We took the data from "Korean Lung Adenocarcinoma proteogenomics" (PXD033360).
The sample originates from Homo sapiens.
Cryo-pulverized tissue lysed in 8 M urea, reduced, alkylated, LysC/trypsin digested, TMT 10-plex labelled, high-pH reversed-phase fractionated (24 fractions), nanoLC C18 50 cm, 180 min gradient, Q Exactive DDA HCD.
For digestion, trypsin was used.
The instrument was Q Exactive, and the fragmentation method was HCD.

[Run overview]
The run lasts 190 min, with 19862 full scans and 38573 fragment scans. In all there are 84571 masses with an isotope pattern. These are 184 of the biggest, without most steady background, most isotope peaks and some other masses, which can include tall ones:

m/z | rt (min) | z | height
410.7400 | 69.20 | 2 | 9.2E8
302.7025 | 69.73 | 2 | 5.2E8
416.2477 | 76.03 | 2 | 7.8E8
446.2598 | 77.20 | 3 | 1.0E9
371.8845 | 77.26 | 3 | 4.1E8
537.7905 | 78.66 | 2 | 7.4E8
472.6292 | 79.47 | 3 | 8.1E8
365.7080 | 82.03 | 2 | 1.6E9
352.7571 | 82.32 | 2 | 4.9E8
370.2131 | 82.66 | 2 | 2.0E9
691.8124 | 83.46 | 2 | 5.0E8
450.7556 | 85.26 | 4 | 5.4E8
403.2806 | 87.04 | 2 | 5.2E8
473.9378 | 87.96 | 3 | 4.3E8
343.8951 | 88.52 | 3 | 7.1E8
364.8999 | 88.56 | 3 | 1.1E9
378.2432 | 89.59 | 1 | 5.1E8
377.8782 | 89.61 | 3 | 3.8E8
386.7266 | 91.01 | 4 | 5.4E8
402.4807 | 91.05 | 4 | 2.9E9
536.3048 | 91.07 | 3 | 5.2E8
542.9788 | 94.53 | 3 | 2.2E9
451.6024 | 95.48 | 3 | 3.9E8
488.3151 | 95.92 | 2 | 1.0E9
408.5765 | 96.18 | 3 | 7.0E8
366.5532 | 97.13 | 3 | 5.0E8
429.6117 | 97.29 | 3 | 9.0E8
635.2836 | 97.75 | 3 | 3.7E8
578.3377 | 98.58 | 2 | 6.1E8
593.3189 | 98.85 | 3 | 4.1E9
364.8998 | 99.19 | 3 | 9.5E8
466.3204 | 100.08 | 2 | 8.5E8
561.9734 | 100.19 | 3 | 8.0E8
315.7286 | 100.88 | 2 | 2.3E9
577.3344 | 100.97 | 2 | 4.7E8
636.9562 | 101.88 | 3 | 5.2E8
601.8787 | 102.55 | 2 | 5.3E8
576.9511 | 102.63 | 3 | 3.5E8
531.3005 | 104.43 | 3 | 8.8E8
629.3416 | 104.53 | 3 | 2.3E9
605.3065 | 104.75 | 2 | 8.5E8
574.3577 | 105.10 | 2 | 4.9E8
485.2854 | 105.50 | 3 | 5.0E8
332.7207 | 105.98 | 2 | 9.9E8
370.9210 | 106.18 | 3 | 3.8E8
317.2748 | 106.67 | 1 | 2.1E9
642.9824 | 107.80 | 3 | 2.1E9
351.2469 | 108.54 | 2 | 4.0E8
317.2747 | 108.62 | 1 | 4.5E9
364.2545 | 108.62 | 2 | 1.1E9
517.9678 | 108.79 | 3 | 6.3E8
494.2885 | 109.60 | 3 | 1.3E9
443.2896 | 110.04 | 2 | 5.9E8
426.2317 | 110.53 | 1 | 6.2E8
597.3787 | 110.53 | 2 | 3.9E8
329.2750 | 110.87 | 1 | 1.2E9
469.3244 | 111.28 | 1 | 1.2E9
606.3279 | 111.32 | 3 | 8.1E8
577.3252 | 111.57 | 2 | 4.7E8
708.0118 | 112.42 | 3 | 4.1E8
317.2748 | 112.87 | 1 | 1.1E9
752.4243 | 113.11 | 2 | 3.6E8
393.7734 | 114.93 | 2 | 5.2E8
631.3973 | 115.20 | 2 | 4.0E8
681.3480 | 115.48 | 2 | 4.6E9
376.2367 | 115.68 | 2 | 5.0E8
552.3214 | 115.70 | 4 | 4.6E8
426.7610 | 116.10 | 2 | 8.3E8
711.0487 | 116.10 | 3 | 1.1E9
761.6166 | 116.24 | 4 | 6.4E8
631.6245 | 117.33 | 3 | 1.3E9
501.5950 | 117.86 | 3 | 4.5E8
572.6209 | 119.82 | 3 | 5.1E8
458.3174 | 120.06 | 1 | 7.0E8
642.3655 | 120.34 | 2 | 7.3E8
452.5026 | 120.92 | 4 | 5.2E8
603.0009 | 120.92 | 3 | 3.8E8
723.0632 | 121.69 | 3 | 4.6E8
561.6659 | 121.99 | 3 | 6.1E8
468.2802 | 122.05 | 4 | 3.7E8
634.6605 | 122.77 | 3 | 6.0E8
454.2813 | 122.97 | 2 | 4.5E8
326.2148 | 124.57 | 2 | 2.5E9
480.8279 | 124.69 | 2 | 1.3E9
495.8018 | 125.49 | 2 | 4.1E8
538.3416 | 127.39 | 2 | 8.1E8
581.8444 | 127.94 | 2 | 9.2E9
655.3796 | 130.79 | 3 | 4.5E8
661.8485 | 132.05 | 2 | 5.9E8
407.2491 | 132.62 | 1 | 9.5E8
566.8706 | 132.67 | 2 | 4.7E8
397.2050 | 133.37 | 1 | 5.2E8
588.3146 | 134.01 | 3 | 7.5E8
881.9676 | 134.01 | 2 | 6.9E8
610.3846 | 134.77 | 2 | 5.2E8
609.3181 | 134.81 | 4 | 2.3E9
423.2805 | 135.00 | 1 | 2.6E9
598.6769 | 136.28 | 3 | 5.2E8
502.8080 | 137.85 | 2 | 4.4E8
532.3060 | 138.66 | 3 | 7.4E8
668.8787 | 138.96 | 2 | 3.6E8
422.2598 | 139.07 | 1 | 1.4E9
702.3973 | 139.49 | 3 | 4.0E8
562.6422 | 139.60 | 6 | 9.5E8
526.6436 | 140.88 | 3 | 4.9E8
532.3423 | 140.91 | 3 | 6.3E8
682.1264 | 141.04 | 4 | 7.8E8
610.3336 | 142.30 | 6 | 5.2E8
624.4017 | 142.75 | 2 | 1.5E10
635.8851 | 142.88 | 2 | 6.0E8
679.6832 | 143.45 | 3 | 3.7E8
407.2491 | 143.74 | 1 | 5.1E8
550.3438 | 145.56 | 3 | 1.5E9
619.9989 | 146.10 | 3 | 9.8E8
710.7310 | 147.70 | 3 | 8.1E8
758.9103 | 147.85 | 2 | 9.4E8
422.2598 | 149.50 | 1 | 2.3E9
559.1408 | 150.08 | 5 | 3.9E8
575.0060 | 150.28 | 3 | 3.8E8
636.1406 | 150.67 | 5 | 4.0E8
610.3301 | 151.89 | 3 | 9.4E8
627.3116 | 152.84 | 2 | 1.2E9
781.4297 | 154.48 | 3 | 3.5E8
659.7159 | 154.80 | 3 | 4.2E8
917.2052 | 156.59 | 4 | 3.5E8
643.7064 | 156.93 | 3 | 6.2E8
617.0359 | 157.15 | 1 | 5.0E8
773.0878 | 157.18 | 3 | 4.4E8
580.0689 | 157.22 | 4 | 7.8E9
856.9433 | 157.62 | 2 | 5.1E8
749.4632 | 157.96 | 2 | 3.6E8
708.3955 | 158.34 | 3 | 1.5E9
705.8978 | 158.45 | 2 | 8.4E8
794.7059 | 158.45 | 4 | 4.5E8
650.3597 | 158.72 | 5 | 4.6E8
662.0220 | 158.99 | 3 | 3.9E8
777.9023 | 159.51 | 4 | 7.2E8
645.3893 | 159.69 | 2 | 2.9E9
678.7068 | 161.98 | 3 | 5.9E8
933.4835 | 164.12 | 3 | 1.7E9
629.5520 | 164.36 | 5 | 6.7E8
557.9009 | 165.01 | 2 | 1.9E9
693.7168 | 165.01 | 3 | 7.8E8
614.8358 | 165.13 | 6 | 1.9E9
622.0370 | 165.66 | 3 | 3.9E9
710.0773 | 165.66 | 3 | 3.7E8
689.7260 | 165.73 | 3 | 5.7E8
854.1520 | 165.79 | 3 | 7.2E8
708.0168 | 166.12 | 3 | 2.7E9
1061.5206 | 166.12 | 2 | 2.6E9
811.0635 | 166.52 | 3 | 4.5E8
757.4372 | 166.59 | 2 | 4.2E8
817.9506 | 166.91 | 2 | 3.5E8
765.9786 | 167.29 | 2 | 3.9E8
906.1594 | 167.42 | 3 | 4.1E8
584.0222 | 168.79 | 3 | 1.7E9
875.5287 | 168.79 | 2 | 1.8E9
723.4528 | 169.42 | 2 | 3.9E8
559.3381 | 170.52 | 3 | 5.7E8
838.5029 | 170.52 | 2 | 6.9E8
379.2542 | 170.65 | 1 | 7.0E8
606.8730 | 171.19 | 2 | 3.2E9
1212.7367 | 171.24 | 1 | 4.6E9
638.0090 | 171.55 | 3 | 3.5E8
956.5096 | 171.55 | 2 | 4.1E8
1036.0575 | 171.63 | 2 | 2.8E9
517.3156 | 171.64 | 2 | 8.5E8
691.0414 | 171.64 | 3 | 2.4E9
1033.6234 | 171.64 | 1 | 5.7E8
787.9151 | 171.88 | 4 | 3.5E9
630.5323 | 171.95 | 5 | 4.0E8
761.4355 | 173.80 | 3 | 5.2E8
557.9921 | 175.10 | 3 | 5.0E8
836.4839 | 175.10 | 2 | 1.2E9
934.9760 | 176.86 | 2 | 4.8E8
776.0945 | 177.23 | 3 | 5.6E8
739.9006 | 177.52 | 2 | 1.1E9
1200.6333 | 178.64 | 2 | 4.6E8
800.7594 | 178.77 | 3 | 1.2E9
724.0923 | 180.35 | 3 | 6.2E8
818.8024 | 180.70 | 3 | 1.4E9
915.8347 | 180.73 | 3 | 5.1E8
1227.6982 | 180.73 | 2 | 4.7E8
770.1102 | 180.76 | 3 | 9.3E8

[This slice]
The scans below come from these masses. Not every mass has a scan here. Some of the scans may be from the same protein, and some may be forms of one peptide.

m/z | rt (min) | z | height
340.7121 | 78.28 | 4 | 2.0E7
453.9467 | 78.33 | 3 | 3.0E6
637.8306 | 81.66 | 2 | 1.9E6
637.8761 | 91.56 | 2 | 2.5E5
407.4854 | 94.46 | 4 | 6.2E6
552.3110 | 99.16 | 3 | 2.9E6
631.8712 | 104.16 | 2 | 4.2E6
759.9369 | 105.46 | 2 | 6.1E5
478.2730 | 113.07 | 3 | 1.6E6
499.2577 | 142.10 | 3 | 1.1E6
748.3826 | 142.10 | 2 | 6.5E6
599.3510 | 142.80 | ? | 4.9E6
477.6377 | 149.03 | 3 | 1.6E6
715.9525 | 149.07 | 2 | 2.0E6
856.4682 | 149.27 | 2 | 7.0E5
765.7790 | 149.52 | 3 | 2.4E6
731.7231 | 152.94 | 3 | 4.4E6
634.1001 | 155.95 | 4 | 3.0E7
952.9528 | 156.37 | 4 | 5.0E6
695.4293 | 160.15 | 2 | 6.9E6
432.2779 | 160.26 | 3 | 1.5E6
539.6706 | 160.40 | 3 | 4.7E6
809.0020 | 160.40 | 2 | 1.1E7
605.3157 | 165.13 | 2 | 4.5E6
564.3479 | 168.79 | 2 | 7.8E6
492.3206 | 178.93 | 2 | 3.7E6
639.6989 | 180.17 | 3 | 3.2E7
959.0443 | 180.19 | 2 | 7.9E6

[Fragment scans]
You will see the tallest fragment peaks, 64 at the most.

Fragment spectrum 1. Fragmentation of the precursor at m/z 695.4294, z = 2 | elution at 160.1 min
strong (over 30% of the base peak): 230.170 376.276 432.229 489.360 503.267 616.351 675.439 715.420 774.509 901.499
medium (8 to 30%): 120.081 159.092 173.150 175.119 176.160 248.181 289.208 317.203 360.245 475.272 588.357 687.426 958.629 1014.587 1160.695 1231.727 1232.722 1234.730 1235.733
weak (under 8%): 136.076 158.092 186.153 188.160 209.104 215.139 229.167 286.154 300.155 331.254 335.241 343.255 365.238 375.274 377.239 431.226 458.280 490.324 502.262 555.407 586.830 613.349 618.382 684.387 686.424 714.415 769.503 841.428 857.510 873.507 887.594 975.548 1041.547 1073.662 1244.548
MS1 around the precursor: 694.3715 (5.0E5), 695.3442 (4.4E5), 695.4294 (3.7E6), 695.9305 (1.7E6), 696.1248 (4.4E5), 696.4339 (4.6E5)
Peak annotations:
376.28 y1 +K[+229.1629]
489.36 y2 +L
675.44 y3 +W
774.51 y4 +V
887.59 y5 +I
958.63 y6 +A
1073.66 y7 +D
317.20 b1 +[+229.1629]-S
432.23 b2 +D
503.27 b3 +A
616.35 b4 +I
715.42 b5 +V
901.50 b6 +W
1014.59 b7 +L
289.21 a1
475.27 a3
588.36 a4
687.43 a5
873.51 a6
686.42 parent-H2O²⁺
286.15 int(VW)
300.16 int(DAI)
159.09 Imm-W
230.17 intact tag
Match: [+229.1629]-SDAIVWLK[+229.1629] [very high]
Protein: Asparagine--tRNA ligase, cytoplasmic (NARS1, O43776)

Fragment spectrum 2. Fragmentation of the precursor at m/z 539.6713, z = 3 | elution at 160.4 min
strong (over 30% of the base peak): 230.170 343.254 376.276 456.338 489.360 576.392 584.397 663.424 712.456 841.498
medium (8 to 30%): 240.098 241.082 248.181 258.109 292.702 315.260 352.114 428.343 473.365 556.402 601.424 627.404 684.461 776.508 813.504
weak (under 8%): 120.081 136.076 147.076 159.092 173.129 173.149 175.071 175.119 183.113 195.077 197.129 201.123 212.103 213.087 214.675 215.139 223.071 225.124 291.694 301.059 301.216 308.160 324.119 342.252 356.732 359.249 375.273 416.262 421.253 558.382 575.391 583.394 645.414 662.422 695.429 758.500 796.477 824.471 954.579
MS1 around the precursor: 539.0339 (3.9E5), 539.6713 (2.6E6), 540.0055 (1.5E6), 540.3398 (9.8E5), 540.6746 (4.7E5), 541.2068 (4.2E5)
Peak annotations:
376.28 y1 +K[+229.1629]
489.36 y2 +L
576.39 y3 +S
663.42 y4 +S
776.51 y5 +L
343.25 b1 +[+229.1629]-L
456.34 b2 +I
584.40 b3 +Q
712.46 b4 +Q
841.50 b5 +E
954.58 b6 +L
359.25 y1-NH3
558.38 y3-H2O
645.41 y4-H2O
758.50 y5-H2O
695.43 b4-NH3
824.47 b5-NH3
315.26 a1
428.34 a2
556.40 a3
684.46 a4
813.50 a5
147.08 int(SS-CO)
173.13 int(LS-CO)
175.07 int(SS)
183.11 int(LS-H2O)
201.12 int(LS)
240.10 int(QE-H2O)
258.11 int(QE)
230.17 intact tag
Match: [+229.1629]-LIQQELSSLK[+229.1629] [very high]
Protein: AP-4 complex subunit epsilon-1 (AP4E1, Q9UPM8)

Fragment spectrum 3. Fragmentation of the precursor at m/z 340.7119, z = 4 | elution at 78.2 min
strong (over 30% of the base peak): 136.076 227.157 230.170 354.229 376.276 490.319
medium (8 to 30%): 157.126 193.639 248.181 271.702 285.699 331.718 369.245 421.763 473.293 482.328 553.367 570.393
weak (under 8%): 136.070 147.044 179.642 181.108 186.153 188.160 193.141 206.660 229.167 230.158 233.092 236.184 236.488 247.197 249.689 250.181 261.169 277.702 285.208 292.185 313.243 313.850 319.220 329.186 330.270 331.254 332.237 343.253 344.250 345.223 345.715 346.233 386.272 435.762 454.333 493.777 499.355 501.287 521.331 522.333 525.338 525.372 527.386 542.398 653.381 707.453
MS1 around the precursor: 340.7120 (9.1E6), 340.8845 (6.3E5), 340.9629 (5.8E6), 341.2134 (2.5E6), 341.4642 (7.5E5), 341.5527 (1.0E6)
Peak annotations:
376.28 y1 +K[+229.1629]
490.32 y2 +N
653.38 y3 +Y
386.27 b1 +[+229.1629]-R
193.64 b1²⁺
499.36 b2 +L
250.18 b2²⁺
570.39 b3 +A
285.70 b3²⁺
707.45 b4 +H
354.23 b4²⁺
236.49 b4³⁺
435.76 b5²⁺ +Y
473.29 y2-NH3
482.33 b2-NH3
553.37 b3-NH3
345.22 b4-H2O²⁺
345.72 b4-NH3²⁺
542.40 a3
136.08 Imm-Y
230.17 intact tag
Match: [+229.1629]-RLAHYNK[+229.1629] [very high]
Protein: Histone H2B type 1-D (H2BC5, P58876) (or a close relative)

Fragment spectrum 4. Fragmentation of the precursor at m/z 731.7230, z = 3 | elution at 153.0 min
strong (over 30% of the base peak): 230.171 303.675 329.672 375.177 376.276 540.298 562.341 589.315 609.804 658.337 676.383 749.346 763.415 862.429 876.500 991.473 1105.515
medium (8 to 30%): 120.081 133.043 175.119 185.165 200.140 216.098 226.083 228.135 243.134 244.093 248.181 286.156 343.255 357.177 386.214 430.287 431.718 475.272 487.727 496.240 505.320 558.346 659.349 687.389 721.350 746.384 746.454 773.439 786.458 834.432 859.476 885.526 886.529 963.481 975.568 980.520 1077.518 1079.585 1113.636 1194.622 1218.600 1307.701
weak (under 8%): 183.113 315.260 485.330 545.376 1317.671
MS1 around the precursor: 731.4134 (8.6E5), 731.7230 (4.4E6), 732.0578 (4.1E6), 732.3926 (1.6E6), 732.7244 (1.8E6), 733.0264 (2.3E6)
Peak annotations:
376.28 y1 +K[+229.1629]
505.32 y2 +E
562.34 y3 +G
676.38 y4 +N
763.42 y5 +S
876.50 y6 +I
975.57 y7 +V
475.27 b3 +[+229.1629]-SGT
589.32 b4 +N
749.35 b5 +C[+57.0215]
862.43 b6 +L
991.47 b7 +E
1105.52 b8 +N
1218.60 b9 +L
1317.67 b10 +V
746.38 y5-NH3
859.48 y6-NH3
721.35 a5
834.43 a6
963.48 a7
1077.52 a8
200.14 int(NL-CO)
216.10 int(TN)
226.08 int(EN-H2O)
228.14 int(NL)
243.13 int(LE)
244.09 int(EN)
357.18 int(LEN)
133.04 Imm-C(cam)
230.17 intact tag
Match: [+229.1629]-SGTNC[+57.0215]LENLVISNGEK[+229.1629] [very high]
Protein: Brefeldin A-inhibited guanine nucleotide-exchange protein 2 (ARFGEF2, Q9Y6D5)

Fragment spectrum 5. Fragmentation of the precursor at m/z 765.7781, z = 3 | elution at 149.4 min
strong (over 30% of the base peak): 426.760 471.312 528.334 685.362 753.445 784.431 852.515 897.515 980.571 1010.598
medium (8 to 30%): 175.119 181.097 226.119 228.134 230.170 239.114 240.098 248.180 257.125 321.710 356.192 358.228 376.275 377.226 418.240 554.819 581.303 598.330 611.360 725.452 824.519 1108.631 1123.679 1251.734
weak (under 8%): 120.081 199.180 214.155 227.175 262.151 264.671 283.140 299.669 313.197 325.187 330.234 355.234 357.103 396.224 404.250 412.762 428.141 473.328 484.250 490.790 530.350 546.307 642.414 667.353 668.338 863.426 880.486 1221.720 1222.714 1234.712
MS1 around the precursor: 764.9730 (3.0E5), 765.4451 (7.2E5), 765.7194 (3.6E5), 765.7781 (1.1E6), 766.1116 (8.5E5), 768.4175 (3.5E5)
Peak annotations:
175.12 y1 +R
262.15 y2 +S
418.24 y4 +GV
283.14 y5²⁺ +M[+15.9949]
358.23 b1 +[+229.1629]-Q
471.31 b2 +L
528.33 b3 +G
753.45 b5 +PQ
852.52 b6 +V
980.57 b7 +Q
1108.63 b8 +Q
1221.72 b9 +I
598.33 y6-CH4SO
685.36 y7-CH4SO
784.43 y8-CH4SO
897.52 y9-CH4SO
1010.60 y10-CH4SO
1123.68 y11-CH4SO
1251.73 y12-CH4SO
330.23 a1
725.45 a5
824.52 a6
325.19 int(PQV)
355.23 int(QII)
356.19 int(QVQ)
396.22 int(LGPQ)
484.25 int(QVQQ)
581.30 int(PQVQQ)
230.17 intact tag
Match: [+229.1629]-QLGPQVQQIILVSPM[+15.9949]GVSR [high]
Protein: General vesicular transport factor p115 (USO1, O60763)

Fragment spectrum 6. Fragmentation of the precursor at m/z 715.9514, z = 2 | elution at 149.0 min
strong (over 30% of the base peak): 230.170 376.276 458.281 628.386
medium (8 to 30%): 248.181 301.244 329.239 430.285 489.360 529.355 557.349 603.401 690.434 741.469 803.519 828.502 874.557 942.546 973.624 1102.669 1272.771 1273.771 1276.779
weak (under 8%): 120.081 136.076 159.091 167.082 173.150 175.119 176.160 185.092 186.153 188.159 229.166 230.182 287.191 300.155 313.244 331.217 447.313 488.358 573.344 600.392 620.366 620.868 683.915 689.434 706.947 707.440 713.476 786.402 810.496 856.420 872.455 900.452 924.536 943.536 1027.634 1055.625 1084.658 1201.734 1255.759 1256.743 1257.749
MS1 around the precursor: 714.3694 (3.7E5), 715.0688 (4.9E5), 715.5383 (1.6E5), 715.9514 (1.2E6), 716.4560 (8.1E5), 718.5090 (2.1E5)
Peak annotations:
376.28 y1 +K[+229.1629]
489.36 y2 +I
603.40 y3 +N
690.43 y4 +S
803.52 y5 +L
874.56 y6 +A
973.62 y7 +V
1102.67 y8 +E
329.24 b1 +[+229.1629]-V
458.28 b2 +E
557.35 b3 +V
628.39 b4 +A
741.47 b5 +L
828.50 b6 +S
942.55 b7 +N
1055.63 b8 +I
1084.66 y8-H2O
810.50 b6-H2O
924.54 b7-H2O
301.24 a1
430.29 a2
529.36 a3
600.39 a4
713.48 a5
1027.63 a8
706.95 parent-H2O²⁺
707.44 parent-NH3²⁺
300.16 int(EVA)
230.17 intact tag
Match: [+229.1629]-VEVALSNIK[+229.1629] [very high]
Protein: Inhibitor of nuclear factor kappa-B kinase subunit alpha (CHUK, O15111)

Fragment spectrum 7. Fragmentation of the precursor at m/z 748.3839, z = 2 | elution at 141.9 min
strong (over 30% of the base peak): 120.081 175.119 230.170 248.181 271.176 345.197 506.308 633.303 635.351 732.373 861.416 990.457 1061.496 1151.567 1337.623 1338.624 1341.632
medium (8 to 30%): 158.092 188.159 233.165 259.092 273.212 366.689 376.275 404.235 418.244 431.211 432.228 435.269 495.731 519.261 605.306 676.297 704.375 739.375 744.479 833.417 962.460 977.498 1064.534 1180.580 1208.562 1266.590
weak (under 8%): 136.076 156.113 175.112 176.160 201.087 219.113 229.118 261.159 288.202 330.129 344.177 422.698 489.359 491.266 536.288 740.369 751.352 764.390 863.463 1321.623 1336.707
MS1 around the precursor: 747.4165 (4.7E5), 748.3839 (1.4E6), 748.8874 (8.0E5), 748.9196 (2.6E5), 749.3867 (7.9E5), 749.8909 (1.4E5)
Peak annotations:
175.12 y1 +R
288.20 y2 +L
435.27 y3 +F
506.31 y4 +A
635.35 y5 +E
764.39 y6 +E
863.46 y7 +V
977.50 y8 +N
1064.53 y9 +S
1151.57 y10 +S
345.20 b1 +[+229.1629]-D
432.23 b2 +S
519.26 b3 +S
633.30 b4 +N
732.37 b5 +V
861.42 b6 +E
990.46 b7 +E
1061.50 b8 +A
1208.56 b9 +F
158.09 y1-NH3
271.18 y2-NH3
418.24 y3-NH3
404.24 a2
491.27 a3
605.31 a4
704.38 a5
833.42 a6
962.46 a7
739.38 parent-H2O²⁺
201.09 int(EA)
219.11 int(AF)
229.12 int(VE)
233.17 int(FL-CO)
259.09 int(EE)
261.16 int(FL)
330.13 int(EEA)
120.08 Imm-F
230.17 intact tag
Match: [+229.1629]-DSSNVEEAFLR [very high]
Protein: Ras-related protein Rab-43 (RAB43, Q86YS6)

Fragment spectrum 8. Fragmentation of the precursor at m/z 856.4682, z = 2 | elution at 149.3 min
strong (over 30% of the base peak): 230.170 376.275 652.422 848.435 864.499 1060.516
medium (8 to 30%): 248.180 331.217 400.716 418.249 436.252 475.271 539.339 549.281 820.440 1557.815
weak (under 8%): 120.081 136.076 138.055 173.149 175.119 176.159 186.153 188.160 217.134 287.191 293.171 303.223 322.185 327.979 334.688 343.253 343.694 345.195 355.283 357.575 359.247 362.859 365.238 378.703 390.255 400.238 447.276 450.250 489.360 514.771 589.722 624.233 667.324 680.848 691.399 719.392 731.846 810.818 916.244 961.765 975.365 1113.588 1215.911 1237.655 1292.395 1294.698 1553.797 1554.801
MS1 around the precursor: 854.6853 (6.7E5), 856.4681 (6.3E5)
Peak annotations:
376.28 y1 +K[+229.1629]
539.34 y2 +Y
652.42 y3 +L
864.50 y5 +PD
1237.66 y8 +PFE
1294.70 y9 +G
331.22 b1 +[+229.1629]-T
418.25 b2 +S
475.27 b3 +G
719.39 b5 +PF
848.44 b6 +E
1060.52 b8 +PD
359.25 y1-NH3
400.24 b2-H2O
303.22 a1
390.26 a2
447.28 a3
691.40 a5
820.44 a6
120.08 Imm-F
136.08 Imm-Y
230.17 intact tag
Match: [+229.1629]-TSGPFEPDLYK[+229.1629] [very high]
Protein: Proliferation-associated protein 2G4 (PA2G4, Q9UQ80)

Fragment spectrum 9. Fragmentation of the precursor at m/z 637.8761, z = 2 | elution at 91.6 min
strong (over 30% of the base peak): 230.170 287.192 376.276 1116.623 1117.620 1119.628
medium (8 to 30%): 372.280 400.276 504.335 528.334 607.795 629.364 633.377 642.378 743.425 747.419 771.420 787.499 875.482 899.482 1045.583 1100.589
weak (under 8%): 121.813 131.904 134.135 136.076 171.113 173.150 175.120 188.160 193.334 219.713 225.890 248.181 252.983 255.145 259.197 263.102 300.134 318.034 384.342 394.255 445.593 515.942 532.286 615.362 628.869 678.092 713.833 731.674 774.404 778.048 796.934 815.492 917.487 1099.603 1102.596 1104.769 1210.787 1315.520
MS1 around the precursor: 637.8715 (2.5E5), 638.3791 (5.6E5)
Peak annotations:
376.28 y1 +K[+229.1629]
504.34 y2 +Q
633.38 y3 +E
747.42 y4 +N
875.48 y5 +Q
287.19 b1 +[+229.1629]-G
400.28 b2 +L
528.33 b3 +Q
642.38 b4 +N
771.42 b5 +E
899.48 b6 +Q
615.36 y3-H2O
259.20 a1
372.28 a2
743.43 a5
628.87 parent-H2O²⁺
629.36 parent-NH3²⁺
230.17 intact tag
Match: [+229.1629]-GLQNEQK[+229.1629] [very high]
Protein: Ataxin-2-like protein (ATXN2L, Q8WWM7)

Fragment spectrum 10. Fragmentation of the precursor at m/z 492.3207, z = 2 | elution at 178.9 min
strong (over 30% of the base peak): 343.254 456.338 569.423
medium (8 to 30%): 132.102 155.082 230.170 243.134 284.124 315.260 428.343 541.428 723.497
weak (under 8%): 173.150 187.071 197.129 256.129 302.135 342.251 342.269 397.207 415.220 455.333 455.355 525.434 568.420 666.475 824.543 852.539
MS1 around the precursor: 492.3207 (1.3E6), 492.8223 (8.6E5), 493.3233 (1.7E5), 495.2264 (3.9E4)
Peak annotations:
132.10 y1 +L
415.22 y4 +PGE
343.25 b1 +[+229.1629]-L
456.34 b2 +L
569.42 b3 +L
666.48 b4 +P
723.50 b5 +G
852.54 b6 +E
243.13 y2-H2O
397.21 y4-H2O
315.26 a1
428.34 a2
541.43 a3
824.54 a6
155.08 int(PG)
187.07 int(GE)
284.12 int(PGE)
230.17 intact tag
Match: [+229.1629]-LLLPGEL [very high]
Protein: Histone H2B type 1-D (H2BC5, P58876) (or a close relative)

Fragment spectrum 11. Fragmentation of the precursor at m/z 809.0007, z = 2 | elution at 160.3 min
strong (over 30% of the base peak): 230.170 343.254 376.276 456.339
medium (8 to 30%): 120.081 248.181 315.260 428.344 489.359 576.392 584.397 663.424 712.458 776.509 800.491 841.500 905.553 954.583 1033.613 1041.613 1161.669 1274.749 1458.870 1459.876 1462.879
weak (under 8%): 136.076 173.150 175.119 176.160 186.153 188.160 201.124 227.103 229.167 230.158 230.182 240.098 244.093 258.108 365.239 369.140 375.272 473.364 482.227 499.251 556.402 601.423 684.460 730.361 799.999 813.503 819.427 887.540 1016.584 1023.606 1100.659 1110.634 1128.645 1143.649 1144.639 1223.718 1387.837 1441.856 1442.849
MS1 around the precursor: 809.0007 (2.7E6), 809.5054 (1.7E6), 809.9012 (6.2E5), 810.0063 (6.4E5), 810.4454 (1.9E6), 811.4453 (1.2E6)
Same neutral mass as scan 2, in a different charge state and at about the same time. Shared peaks include scan 2's b4, b5, b6, y1, y2, y3, y4 and y5.
Peak annotations:
376.28 y1 +K[+229.1629]
489.36 y2 +L
576.39 y3 +S
663.42 y4 +S
776.51 y5 +L
905.55 y6 +E
1033.61 y7 +Q
1161.67 y8 +Q
1274.75 y9 +I
343.25 b1 +[+229.1629]-L
456.34 b2 +I
584.40 b3 +Q
712.46 b4 +Q
841.50 b5 +E
954.58 b6 +L
1041.61 b7 +S
1128.65 b8 +S
887.54 y6-H2O
1016.58 y7-NH3
1143.65 y8-H2O
1144.64 y8-NH3
1023.61 b7-H2O
1110.63 b8-H2O
1223.72 b9-H2O
315.26 a1
428.34 a2
556.40 a3
684.46 a4
813.50 a5
1100.66 a8
800.00 parent-H2O²⁺
800.49 parent-NH3²⁺
201.12 int(LS)
240.10 int(QE-H2O)
258.11 int(QE)
499.25 int(IQQE)
230.17 intact tag
Match: [+229.1629]-LIQQELSSLK[+229.1629] [very high]
Protein: AP-4 complex subunit epsilon-1 (AP4E1, Q9UPM8)

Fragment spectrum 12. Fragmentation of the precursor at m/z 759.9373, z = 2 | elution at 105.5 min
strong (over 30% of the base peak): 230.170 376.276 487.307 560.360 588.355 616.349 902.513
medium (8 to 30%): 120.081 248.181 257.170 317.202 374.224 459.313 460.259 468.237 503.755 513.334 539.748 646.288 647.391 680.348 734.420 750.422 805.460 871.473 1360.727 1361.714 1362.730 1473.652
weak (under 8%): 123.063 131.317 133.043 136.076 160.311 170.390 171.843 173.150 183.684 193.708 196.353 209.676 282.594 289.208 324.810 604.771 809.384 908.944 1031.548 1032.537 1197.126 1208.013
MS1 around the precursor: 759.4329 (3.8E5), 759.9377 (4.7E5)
Peak annotations:
376.28 y1 +K[+229.1629]
560.36 y3 +PS
647.39 y4 +S
734.42 y5 +S
805.46 y6 +A
902.51 y7 +P
1031.55 y8 +E
317.20 b1 +[+229.1629]-S
374.22 b2 +G
487.31 b3 +L
616.35 b4 +E
871.47 b7 +PAS
289.21 a1
459.31 a3
588.36 a4
750.42 parent-H2O²⁺
230.17 intact tag
Match: [+229.1629]-SGLEPASSPSK[+229.1629] with an M+1 precursor [very high]
Protein: Nuclear receptor corepressor 2 (NCOR2, Q9Y618)

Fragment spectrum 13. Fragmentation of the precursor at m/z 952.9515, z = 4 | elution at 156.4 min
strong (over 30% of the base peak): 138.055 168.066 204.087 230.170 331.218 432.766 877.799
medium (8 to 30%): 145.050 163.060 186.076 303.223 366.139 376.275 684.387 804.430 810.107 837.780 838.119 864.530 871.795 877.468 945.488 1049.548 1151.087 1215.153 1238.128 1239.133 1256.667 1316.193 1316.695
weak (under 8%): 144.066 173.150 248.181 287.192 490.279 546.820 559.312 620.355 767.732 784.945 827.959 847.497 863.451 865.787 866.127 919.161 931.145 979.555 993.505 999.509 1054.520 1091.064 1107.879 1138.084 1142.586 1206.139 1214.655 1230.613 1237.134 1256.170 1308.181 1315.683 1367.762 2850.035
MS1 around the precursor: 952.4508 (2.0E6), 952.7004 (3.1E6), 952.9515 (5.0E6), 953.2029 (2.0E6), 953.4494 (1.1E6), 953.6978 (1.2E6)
Peak annotations:
376.28 y1 +K[+229.1629]
864.53 y5
432.77 y5²⁺
979.56 y6 +D
490.28 y6²⁺
546.82 y7²⁺ +L
620.36 y8²⁺ +F
1367.76 y9 +Q
684.39 y9²⁺
827.96 y12²⁺ +SSI
1049.55 y16²⁺
331.22 b1 +[+229.1629]-T
559.31 b3 +PM
847.50 y5-NH3
303.22 a1
138.06 ox HexNAc fragment
144.07 ox HexNAc fragment
168.07 ox HexNAc-2H2O
186.08 ox HexNAc-H2O
204.09 ox HexNAc
366.14 ox HexHexNAc
810.11 Y0³⁺
877.80 Y1³⁺
945.49 Y2³⁺
999.51 Y3³⁺
1214.66 Y0²⁺
1316.19 Y1²⁺
230.17 intact tag
1215.15 Y0²⁺ 13C
1316.70 Y1²⁺ 13C
Match: [+229.1629]-TPMTN[+1378.4757]SSIQFLDNAFRK[+229.1629] with an M+2 precursor [high]
Protein: N-acetylglucosamine-6-sulfatase (GNS, P15586)

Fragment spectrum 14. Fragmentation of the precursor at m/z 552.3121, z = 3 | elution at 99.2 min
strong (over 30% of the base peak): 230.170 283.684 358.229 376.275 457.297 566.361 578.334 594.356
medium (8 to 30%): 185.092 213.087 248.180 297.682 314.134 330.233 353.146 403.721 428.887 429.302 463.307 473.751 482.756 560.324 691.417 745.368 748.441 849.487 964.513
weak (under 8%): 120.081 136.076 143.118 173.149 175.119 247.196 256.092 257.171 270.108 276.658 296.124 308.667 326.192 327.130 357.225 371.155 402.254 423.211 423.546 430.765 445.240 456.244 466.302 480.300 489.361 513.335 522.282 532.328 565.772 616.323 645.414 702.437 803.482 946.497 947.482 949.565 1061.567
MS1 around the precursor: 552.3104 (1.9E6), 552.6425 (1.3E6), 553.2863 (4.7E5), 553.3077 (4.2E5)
Peak annotations:
376.28 y1 +K[+229.1629]
463.31 y2 +S
578.33 y3 +S[+27.9949]
748.44 y5 +GI
849.49 y6 +T
1061.57 y8 +PD
358.23 b1 +[+229.1629]-Q
457.30 b2 +V
594.36 b3 +H
297.68 b3²⁺
403.72 b5²⁺ +PD
964.51 b7 +TG
482.76 b7²⁺
560.32 y3-H2O
522.28 y8-H2O²⁺
445.24 b6-H2O²⁺
946.50 b7-H2O
947.48 b7-NH3
473.75 b7-H2O²⁺
330.23 a1
429.30 a2
566.36 a3
185.09 int(PD-CO)
213.09 int(PD)
296.12 int(PDT-H2O)
314.13 int(PDT)
371.16 int(PDTG)
230.17 intact tag
Match: [+229.1629]-QVHPDTGIS[+27.9949]SK[+229.1629] [high]
Protein: Histone H2B type 1-D (H2BC5, P58876) (or a close relative)

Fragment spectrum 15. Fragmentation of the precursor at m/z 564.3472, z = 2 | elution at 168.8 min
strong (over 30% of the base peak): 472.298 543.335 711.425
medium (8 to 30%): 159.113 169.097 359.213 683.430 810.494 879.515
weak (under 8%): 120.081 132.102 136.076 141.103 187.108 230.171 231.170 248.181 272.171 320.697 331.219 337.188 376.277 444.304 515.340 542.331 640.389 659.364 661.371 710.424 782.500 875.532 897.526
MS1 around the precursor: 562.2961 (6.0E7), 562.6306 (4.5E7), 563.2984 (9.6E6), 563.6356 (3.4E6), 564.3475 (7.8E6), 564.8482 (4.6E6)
Peak annotations:
132.10 y1 +L
231.17 y2 +V
359.21 b1 +[+229.1629]-E
472.30 b2 +L
543.34 b3 +A
640.39 b4 +P
711.43 b5 +A
810.49 b6 +V
897.53 b7 +S
879.52 b7-H2O
331.22 a1
444.30 a2
515.34 a3
683.43 a5
782.50 a6
141.10 int(AP-CO)
159.11 int(VS-CO)
169.10 int(AP)
187.11 int(VS)
230.17 intact tag
Match: [+229.1629]-ELAPAVSVL [very high]
Protein: Coatomer subunit gamma-1 (COPG1, Q9Y678) (or a close relative)

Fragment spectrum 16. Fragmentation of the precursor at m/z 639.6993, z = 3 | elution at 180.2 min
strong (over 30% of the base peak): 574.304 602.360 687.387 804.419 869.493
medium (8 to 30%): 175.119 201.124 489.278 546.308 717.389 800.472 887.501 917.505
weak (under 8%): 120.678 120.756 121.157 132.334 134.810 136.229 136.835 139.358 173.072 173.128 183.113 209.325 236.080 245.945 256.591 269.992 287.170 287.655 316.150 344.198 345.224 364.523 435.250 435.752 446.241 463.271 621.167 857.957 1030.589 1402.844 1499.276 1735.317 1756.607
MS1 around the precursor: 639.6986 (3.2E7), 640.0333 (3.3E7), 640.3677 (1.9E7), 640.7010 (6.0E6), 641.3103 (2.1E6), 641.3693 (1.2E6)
Peak annotations:
175.12 y1 +R
345.22 y3 +GI
489.28 y5 +GS
602.36 y6 +I
717.39 y7 +D
804.42 y8 +S
917.51 y9 +L
1030.59 y10 +L
446.24 b2 +[+229.1629]-ES
574.30 b3 +Q
687.39 b4 +I
800.47 b5 +L
887.50 b6 +S
869.49 b6-H2O
546.31 a3
173.13 int(LS-CO)
183.11 int(LS-H2O)
201.12 int(LS)
316.15 int(LSD)
Match: [+229.1629]-ESQILSLLSDIGSGIR [very high]
Protein: Inhibitor of nuclear factor kappa-B kinase subunit alpha (CHUK, O15111)

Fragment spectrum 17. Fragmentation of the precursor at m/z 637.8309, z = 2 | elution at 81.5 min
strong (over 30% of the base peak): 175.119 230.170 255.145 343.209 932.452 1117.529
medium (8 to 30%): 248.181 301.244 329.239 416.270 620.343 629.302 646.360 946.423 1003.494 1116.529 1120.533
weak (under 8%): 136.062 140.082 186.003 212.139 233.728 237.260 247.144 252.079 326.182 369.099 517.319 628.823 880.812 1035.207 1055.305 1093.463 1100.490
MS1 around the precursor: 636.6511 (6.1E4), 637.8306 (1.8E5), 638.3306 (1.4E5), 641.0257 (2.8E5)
Peak annotations:
175.12 y1 +R
343.21 y3 +AP
629.30 y6 +NGD
946.42 y9 +STE
329.24 b1 +[+229.1629]-V
416.27 b2 +S
517.32 b3 +T
646.36 b4 +E
932.45 b7 +NGD
1003.49 b8 +A
255.15 y2-NH3
326.18 y3-NH3
301.24 a1
628.82 parent-H2O²⁺
230.17 intact tag
Match: [+229.1629]-VSTENGDAPR [very high]
Protein: Brefeldin A-inhibited guanine nucleotide-exchange protein 2 (ARFGEF2, Q9Y6D5)

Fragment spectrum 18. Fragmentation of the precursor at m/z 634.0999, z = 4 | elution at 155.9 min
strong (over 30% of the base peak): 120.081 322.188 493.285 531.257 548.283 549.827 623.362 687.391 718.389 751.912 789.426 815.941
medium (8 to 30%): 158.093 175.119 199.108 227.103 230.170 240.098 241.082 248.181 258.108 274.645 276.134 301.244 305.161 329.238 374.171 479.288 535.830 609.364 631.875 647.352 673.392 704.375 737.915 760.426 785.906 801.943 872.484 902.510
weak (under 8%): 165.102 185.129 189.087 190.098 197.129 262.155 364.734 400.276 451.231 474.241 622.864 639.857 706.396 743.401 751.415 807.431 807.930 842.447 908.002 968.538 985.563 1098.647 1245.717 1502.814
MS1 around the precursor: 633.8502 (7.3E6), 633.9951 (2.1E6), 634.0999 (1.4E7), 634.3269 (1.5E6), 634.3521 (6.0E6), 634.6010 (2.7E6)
Peak annotations:
175.12 y1 +R
322.19 y2 +F
451.23 y3 +E
548.28 y4 +P
274.65 y4²⁺
647.35 y5 +V
718.39 y6 +A
789.43 y7 +A
902.51 y8 +L
329.24 b1 +[+229.1629]-V
400.28 b2 +A
364.73 b5²⁺ +ATR
985.56 b7 +QE
493.29 b7²⁺
1098.65 b8 +I
549.83 b8²⁺
1245.72 b9 +F
623.36 b9²⁺
687.39 b10²⁺ +Q
1502.81 b11 +E
751.91 b11²⁺
815.94 b12²⁺ +Q
872.48 b13²⁺ +L
908.00 b14²⁺ +A
158.09 y1-NH3
305.16 y2-NH3
531.26 y4-NH3
968.54 b7-NH3
743.40 b11-NH3²⁺
807.43 b12-NH3²⁺
301.24 a1
185.13 int(LA)
197.13 int(VP)
199.11 int(PE-CO)
227.10 int(PE)
240.10 int(QE-H2O)
258.11 int(QE)
276.13 int(FQ)
374.17 int(PEF)
120.08 Imm-F
230.17 intact tag
807.93 b12-NH3²⁺ 13C
Match: [+229.1629]-VAATRQEIFQEQLAAVPEFR with an M+1 precursor [very high]
Protein: Coatomer subunit gamma-1 (COPG1, Q9Y678)

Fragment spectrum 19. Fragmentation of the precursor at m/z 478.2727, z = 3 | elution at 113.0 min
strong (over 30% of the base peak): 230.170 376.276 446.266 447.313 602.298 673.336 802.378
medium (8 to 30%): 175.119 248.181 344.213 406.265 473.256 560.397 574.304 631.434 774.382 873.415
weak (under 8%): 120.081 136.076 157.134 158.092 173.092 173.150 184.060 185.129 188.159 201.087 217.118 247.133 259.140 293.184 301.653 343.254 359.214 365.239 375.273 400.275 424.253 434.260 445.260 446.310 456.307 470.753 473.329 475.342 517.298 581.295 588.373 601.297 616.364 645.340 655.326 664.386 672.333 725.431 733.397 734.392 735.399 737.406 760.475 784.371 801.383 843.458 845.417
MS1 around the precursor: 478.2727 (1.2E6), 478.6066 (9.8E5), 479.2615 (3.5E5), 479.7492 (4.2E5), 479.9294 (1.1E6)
Peak annotations:
376.28 y1 +K[+229.1629]
447.31 y2 +A
560.40 y3 +L
631.43 y4 +A
760.48 y5 +E
344.21 b1 +[+229.1629]-N
473.26 b2 +E
602.30 b3 +E
673.34 b4 +A
802.38 b5 +E
873.42 b6 +A
655.33 b4-H2O
784.37 b5-H2O
445.26 a2
574.30 a3
645.34 a4
774.38 a5
845.42 a6
157.13 int(AL-CO)
173.09 int(EA-CO)
185.13 int(AL)
201.09 int(EA)
230.17 intact tag
Match: [+229.1629]-NEEAEALAK[+229.1629] [very high]
Protein: Ras-related protein Rab-23 (RAB23, Q9ULC3)

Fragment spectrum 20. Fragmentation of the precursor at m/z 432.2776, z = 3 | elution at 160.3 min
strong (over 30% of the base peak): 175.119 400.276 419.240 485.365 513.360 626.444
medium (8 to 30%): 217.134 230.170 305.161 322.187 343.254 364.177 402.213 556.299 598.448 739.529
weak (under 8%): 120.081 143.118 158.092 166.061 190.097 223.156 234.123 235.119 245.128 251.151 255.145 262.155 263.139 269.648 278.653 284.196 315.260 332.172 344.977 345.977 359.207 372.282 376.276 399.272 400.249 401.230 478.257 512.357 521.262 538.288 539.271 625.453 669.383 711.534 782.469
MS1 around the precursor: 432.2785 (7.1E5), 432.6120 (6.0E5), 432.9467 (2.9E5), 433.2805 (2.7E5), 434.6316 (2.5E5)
Peak annotations:
175.12 y1 +R
322.19 y2 +F
419.24 y3 +P
556.30 y4 +H
278.65 y4²⁺
669.38 y5 +L
782.47 y6 +L
343.25 b1 +[+229.1629]-L
400.28 b2 +G
513.36 b3 +L
626.44 b4 +L
739.53 b5 +L
158.09 y1-NH3
305.16 y2-NH3
401.23 y3-H2O
402.21 y3-NH3
538.29 y4-H2O
539.27 y4-NH3
315.26 a1
372.28 a2
485.37 a3
598.45 a4
711.53 a5
217.13 int(PF-CO)
223.16 int(LH-CO)
235.12 int(HP)
245.13 int(PF)
251.15 int(LH)
284.20 int(GLL)
120.08 Imm-F
230.17 intact tag
Match: [+229.1629]-LGLLLHPFR [very high]
Protein: Protein transport protein Sec24B (SEC24B, O95487)

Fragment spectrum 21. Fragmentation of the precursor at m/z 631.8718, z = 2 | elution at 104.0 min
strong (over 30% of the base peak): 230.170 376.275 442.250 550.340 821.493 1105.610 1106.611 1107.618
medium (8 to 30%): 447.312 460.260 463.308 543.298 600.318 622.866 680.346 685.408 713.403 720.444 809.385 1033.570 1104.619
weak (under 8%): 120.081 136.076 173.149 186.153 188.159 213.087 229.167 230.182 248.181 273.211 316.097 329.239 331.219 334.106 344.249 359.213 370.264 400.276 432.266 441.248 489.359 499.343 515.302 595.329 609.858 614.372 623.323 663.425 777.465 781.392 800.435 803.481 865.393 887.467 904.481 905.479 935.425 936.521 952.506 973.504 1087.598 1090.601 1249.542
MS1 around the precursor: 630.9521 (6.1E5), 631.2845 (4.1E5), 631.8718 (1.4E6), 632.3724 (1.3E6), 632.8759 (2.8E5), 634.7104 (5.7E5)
Peak annotations:
376.28 y1 +K[+229.1629]
463.31 y2 +S
550.34 y3 +S
663.43 y4 +I
720.44 y5 +G
821.49 y6 +T
936.52 y7 +D
442.25 b2 +[+229.1629]-PD
543.30 b3 +T
600.32 b4 +G
713.40 b5 +I
800.44 b6 +S
887.47 b7 +S
803.48 y6-H2O
515.30 a3
685.41 a5
622.87 parent-H2O²⁺
230.17 intact tag
Match: [+229.1629]-PDTGISSK[+229.1629] [very high]
Protein: Histone H2B type 1-D (H2BC5, P58876) (or a close relative)

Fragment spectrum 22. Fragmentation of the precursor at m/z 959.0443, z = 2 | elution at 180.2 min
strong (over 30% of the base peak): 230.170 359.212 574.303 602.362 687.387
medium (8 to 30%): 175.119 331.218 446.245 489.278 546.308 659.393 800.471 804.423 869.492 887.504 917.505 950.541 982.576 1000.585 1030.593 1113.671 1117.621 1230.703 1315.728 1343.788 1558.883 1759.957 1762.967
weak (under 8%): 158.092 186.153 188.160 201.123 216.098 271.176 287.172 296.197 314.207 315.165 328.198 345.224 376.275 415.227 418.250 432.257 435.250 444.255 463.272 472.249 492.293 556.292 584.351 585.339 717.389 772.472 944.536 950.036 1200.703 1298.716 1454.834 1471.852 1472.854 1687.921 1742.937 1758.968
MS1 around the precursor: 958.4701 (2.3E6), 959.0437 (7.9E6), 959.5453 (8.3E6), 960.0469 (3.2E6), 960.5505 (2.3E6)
The same neutral mass as scan 16, at another charge and at about the same time. Recurring here: that scan's y1, y3, y5, y6, y7, y8, y9 and y10.
Peak annotations:
175.12 y1 +R
345.22 y3 +GI
432.26 y4 +S
489.28 y5 +G
602.36 y6 +I
717.39 y7 +D
804.42 y8 +S
917.51 y9 +L
1030.59 y10 +L
1117.62 y11 +S
1230.70 y12 +L
1343.79 y13 +I
1471.85 y14 +Q
1558.88 y15 +S
359.21 b1 +[+229.1629]-E
446.25 b2 +S
574.30 b3 +Q
687.39 b4 +I
800.47 b5 +L
887.50 b6 +S
1000.59 b7 +L
1113.67 b8 +L
1200.70 b9 +S
1315.73 b10 +D
158.09 y1-NH3
271.18 y2-NH3
328.20 y3-NH3
415.23 y4-NH3
472.25 y5-NH3
584.35 y6-H2O
585.34 y6-NH3
556.29 b3-H2O
869.49 b6-H2O
982.58 b7-H2O
331.22 a1
418.25 a2
546.31 a3
659.39 a4
772.47 a5
950.04 parent-H2O²⁺
950.54 parent-NH3²⁺
201.12 int(LS)
216.10 int(SQ)
296.20 int(ILS-H2O)
314.21 int(ILS)
315.17 int(IGSG)
230.17 intact tag
1472.85 y14 13C
Match: [+229.1629]-ESQILSLLSDIGSGIR [very high]
Protein: Inhibitor of nuclear factor kappa-B kinase subunit alpha (CHUK, O15111)

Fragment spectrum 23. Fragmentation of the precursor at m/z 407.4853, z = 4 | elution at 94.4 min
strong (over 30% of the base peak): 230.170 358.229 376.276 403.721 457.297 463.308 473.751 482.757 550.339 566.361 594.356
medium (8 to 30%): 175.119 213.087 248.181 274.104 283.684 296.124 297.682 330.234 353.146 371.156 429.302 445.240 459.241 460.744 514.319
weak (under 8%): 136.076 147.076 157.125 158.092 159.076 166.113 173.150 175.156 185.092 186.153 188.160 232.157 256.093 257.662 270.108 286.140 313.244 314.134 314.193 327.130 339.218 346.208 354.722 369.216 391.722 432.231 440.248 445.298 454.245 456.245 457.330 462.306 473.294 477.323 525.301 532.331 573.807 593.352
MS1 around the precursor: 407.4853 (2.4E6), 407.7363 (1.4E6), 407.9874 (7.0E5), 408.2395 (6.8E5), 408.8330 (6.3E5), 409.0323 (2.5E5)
Relative to scan 14, this peptide measures about 28.00 Da lighter. Recurring here: scan 14's b1, b2, b3, b3²⁺, b5²⁺, b7²⁺, y1 and y2. Shifted by that mass: that scan's y3 to 550.34.
Peak annotations:
376.28 y1 +K[+229.1629]
463.31 y2 +S
232.16 y2²⁺
550.34 y3 +S
358.23 b1 +[+229.1629]-Q
457.30 b2 +V
594.36 b3 +H
297.68 b3²⁺
346.21 b4²⁺ +P
403.72 b5²⁺ +D
454.25 b6²⁺ +T
482.76 b7²⁺ +G
445.30 y2-H2O
532.33 y3-H2O
445.24 b6-H2O²⁺
473.75 b7-H2O²⁺
573.81 b9-H2O²⁺
330.23 a1
429.30 a2
566.36 a3
159.08 int(TG)
185.09 int(PD-CO)
213.09 int(PD)
256.09 int(DTG-H2O)
274.10 int(DTG)
296.12 int(PDT-H2O)
314.13 int(PDT)
371.16 int(PDTG)
230.17 intact tag
Match: [+229.1629]-QVHPDTGISSK[+229.1629] [very high]
Protein: Histone H2B type 1-D (H2BC5, P58876) (or a close relative)

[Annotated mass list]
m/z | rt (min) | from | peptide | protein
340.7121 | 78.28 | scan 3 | [+229.1629]-RLAHYNK[+229.1629] | H2BC5 (or a close relative)
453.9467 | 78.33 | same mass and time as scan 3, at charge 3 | [+229.1629]-RLAHYNK[+229.1629] | H2BC5 (or a close relative)
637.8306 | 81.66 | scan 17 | [+229.1629]-VSTENGDAPR | ARFGEF2
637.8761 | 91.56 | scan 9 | [+229.1629]-GLQNEQK[+229.1629] | ATXN2L
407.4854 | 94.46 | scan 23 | [+229.1629]-QVHPDTGISSK[+229.1629] | H2BC5 (or a close relative)
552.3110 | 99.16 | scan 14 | [+229.1629]-QVHPDTGIS[+27.9949]SK[+229.1629] | H2BC5 (or a close relative)
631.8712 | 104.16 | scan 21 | [+229.1629]-PDTGISSK[+229.1629] | H2BC5 (or a close relative)
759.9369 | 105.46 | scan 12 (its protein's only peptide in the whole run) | [+229.1629]-SGLEPASSPSK[+229.1629] with an M+1 precursor | NCOR2 (rests on one peptide)
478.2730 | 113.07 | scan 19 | [+229.1629]-NEEAEALAK[+229.1629] | RAB23
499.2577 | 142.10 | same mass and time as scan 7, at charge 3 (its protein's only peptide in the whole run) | [+229.1629]-DSSNVEEAFLR | RAB43 (rests on one peptide)
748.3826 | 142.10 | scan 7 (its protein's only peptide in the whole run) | [+229.1629]-DSSNVEEAFLR | RAB43 (rests on one peptide)
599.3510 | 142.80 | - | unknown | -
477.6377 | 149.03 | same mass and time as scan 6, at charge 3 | [+229.1629]-VEVALSNIK[+229.1629] | CHUK
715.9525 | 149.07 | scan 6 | [+229.1629]-VEVALSNIK[+229.1629] | CHUK
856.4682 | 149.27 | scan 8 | [+229.1629]-TSGPFEPDLYK[+229.1629] | PA2G4
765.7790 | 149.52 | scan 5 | [+229.1629]-QLGPQVQQIILVSPM[+15.9949]GVSR | USO1
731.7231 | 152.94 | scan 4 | [+229.1629]-SGTNC[+57.0215]LENLVISNGEK[+229.1629] | ARFGEF2
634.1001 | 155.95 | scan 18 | [+229.1629]-VAATRQEIFQEQLAAVPEFR with an M+1 precursor | COPG1
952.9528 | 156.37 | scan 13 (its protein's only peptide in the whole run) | [+229.1629]-TPMTN[+1378.4757]SSIQFLDNAFRK[+229.1629] with an M+2 precursor | GNS (rests on one peptide)
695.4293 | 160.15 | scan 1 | [+229.1629]-SDAIVWLK[+229.1629] | NARS1
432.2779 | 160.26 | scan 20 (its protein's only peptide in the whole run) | [+229.1629]-LGLLLHPFR | SEC24B (rests on one peptide)
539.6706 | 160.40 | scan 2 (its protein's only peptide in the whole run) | [+229.1629]-LIQQELSSLK[+229.1629] | AP4E1 (rests on one peptide)
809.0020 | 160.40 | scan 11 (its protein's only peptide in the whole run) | [+229.1629]-LIQQELSSLK[+229.1629] | AP4E1 (rests on one peptide)
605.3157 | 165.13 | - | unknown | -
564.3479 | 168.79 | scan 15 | [+229.1629]-ELAPAVSVL | COPG1 (or a close relative)
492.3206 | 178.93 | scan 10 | [+229.1629]-LLLPGEL | H2BC5 (or a close relative)
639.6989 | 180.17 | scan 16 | [+229.1629]-ESQILSLLSDIGSGIR | CHUK
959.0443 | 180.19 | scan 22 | [+229.1629]-ESQILSLLSDIGSGIR | CHUK

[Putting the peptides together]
- Scans 3, 10, 14, 21 and 23: 4 peptides of Histone H2B type 1-D (H2BC5, P58876). These scans cover residues 48-58, 80-86 and 101-107 of its 126 residues. Each could also come from a close relative.
- Scans 4 and 17: 2 peptides of Brefeldin A-inhibited guanine nucleotide-exchange protein 2 (ARFGEF2, Q9Y6D5). These scans cover residues 263-272 and 1446-1461 of its 1785 residues.
- Scans 6, 16 and 22: 2 peptides of Inhibitor of nuclear factor kappa-B kinase subunit alpha (CHUK, O15111). These scans cover residues 118-133 and 625-633 of its 745 residues.
- Scans 15 and 18: 2 peptides of Coatomer subunit gamma-1 (COPG1, Q9Y678). These scans cover residues 284-292 and 605-624 of its 874 residues. 1 of the peptides could also come from a close relative.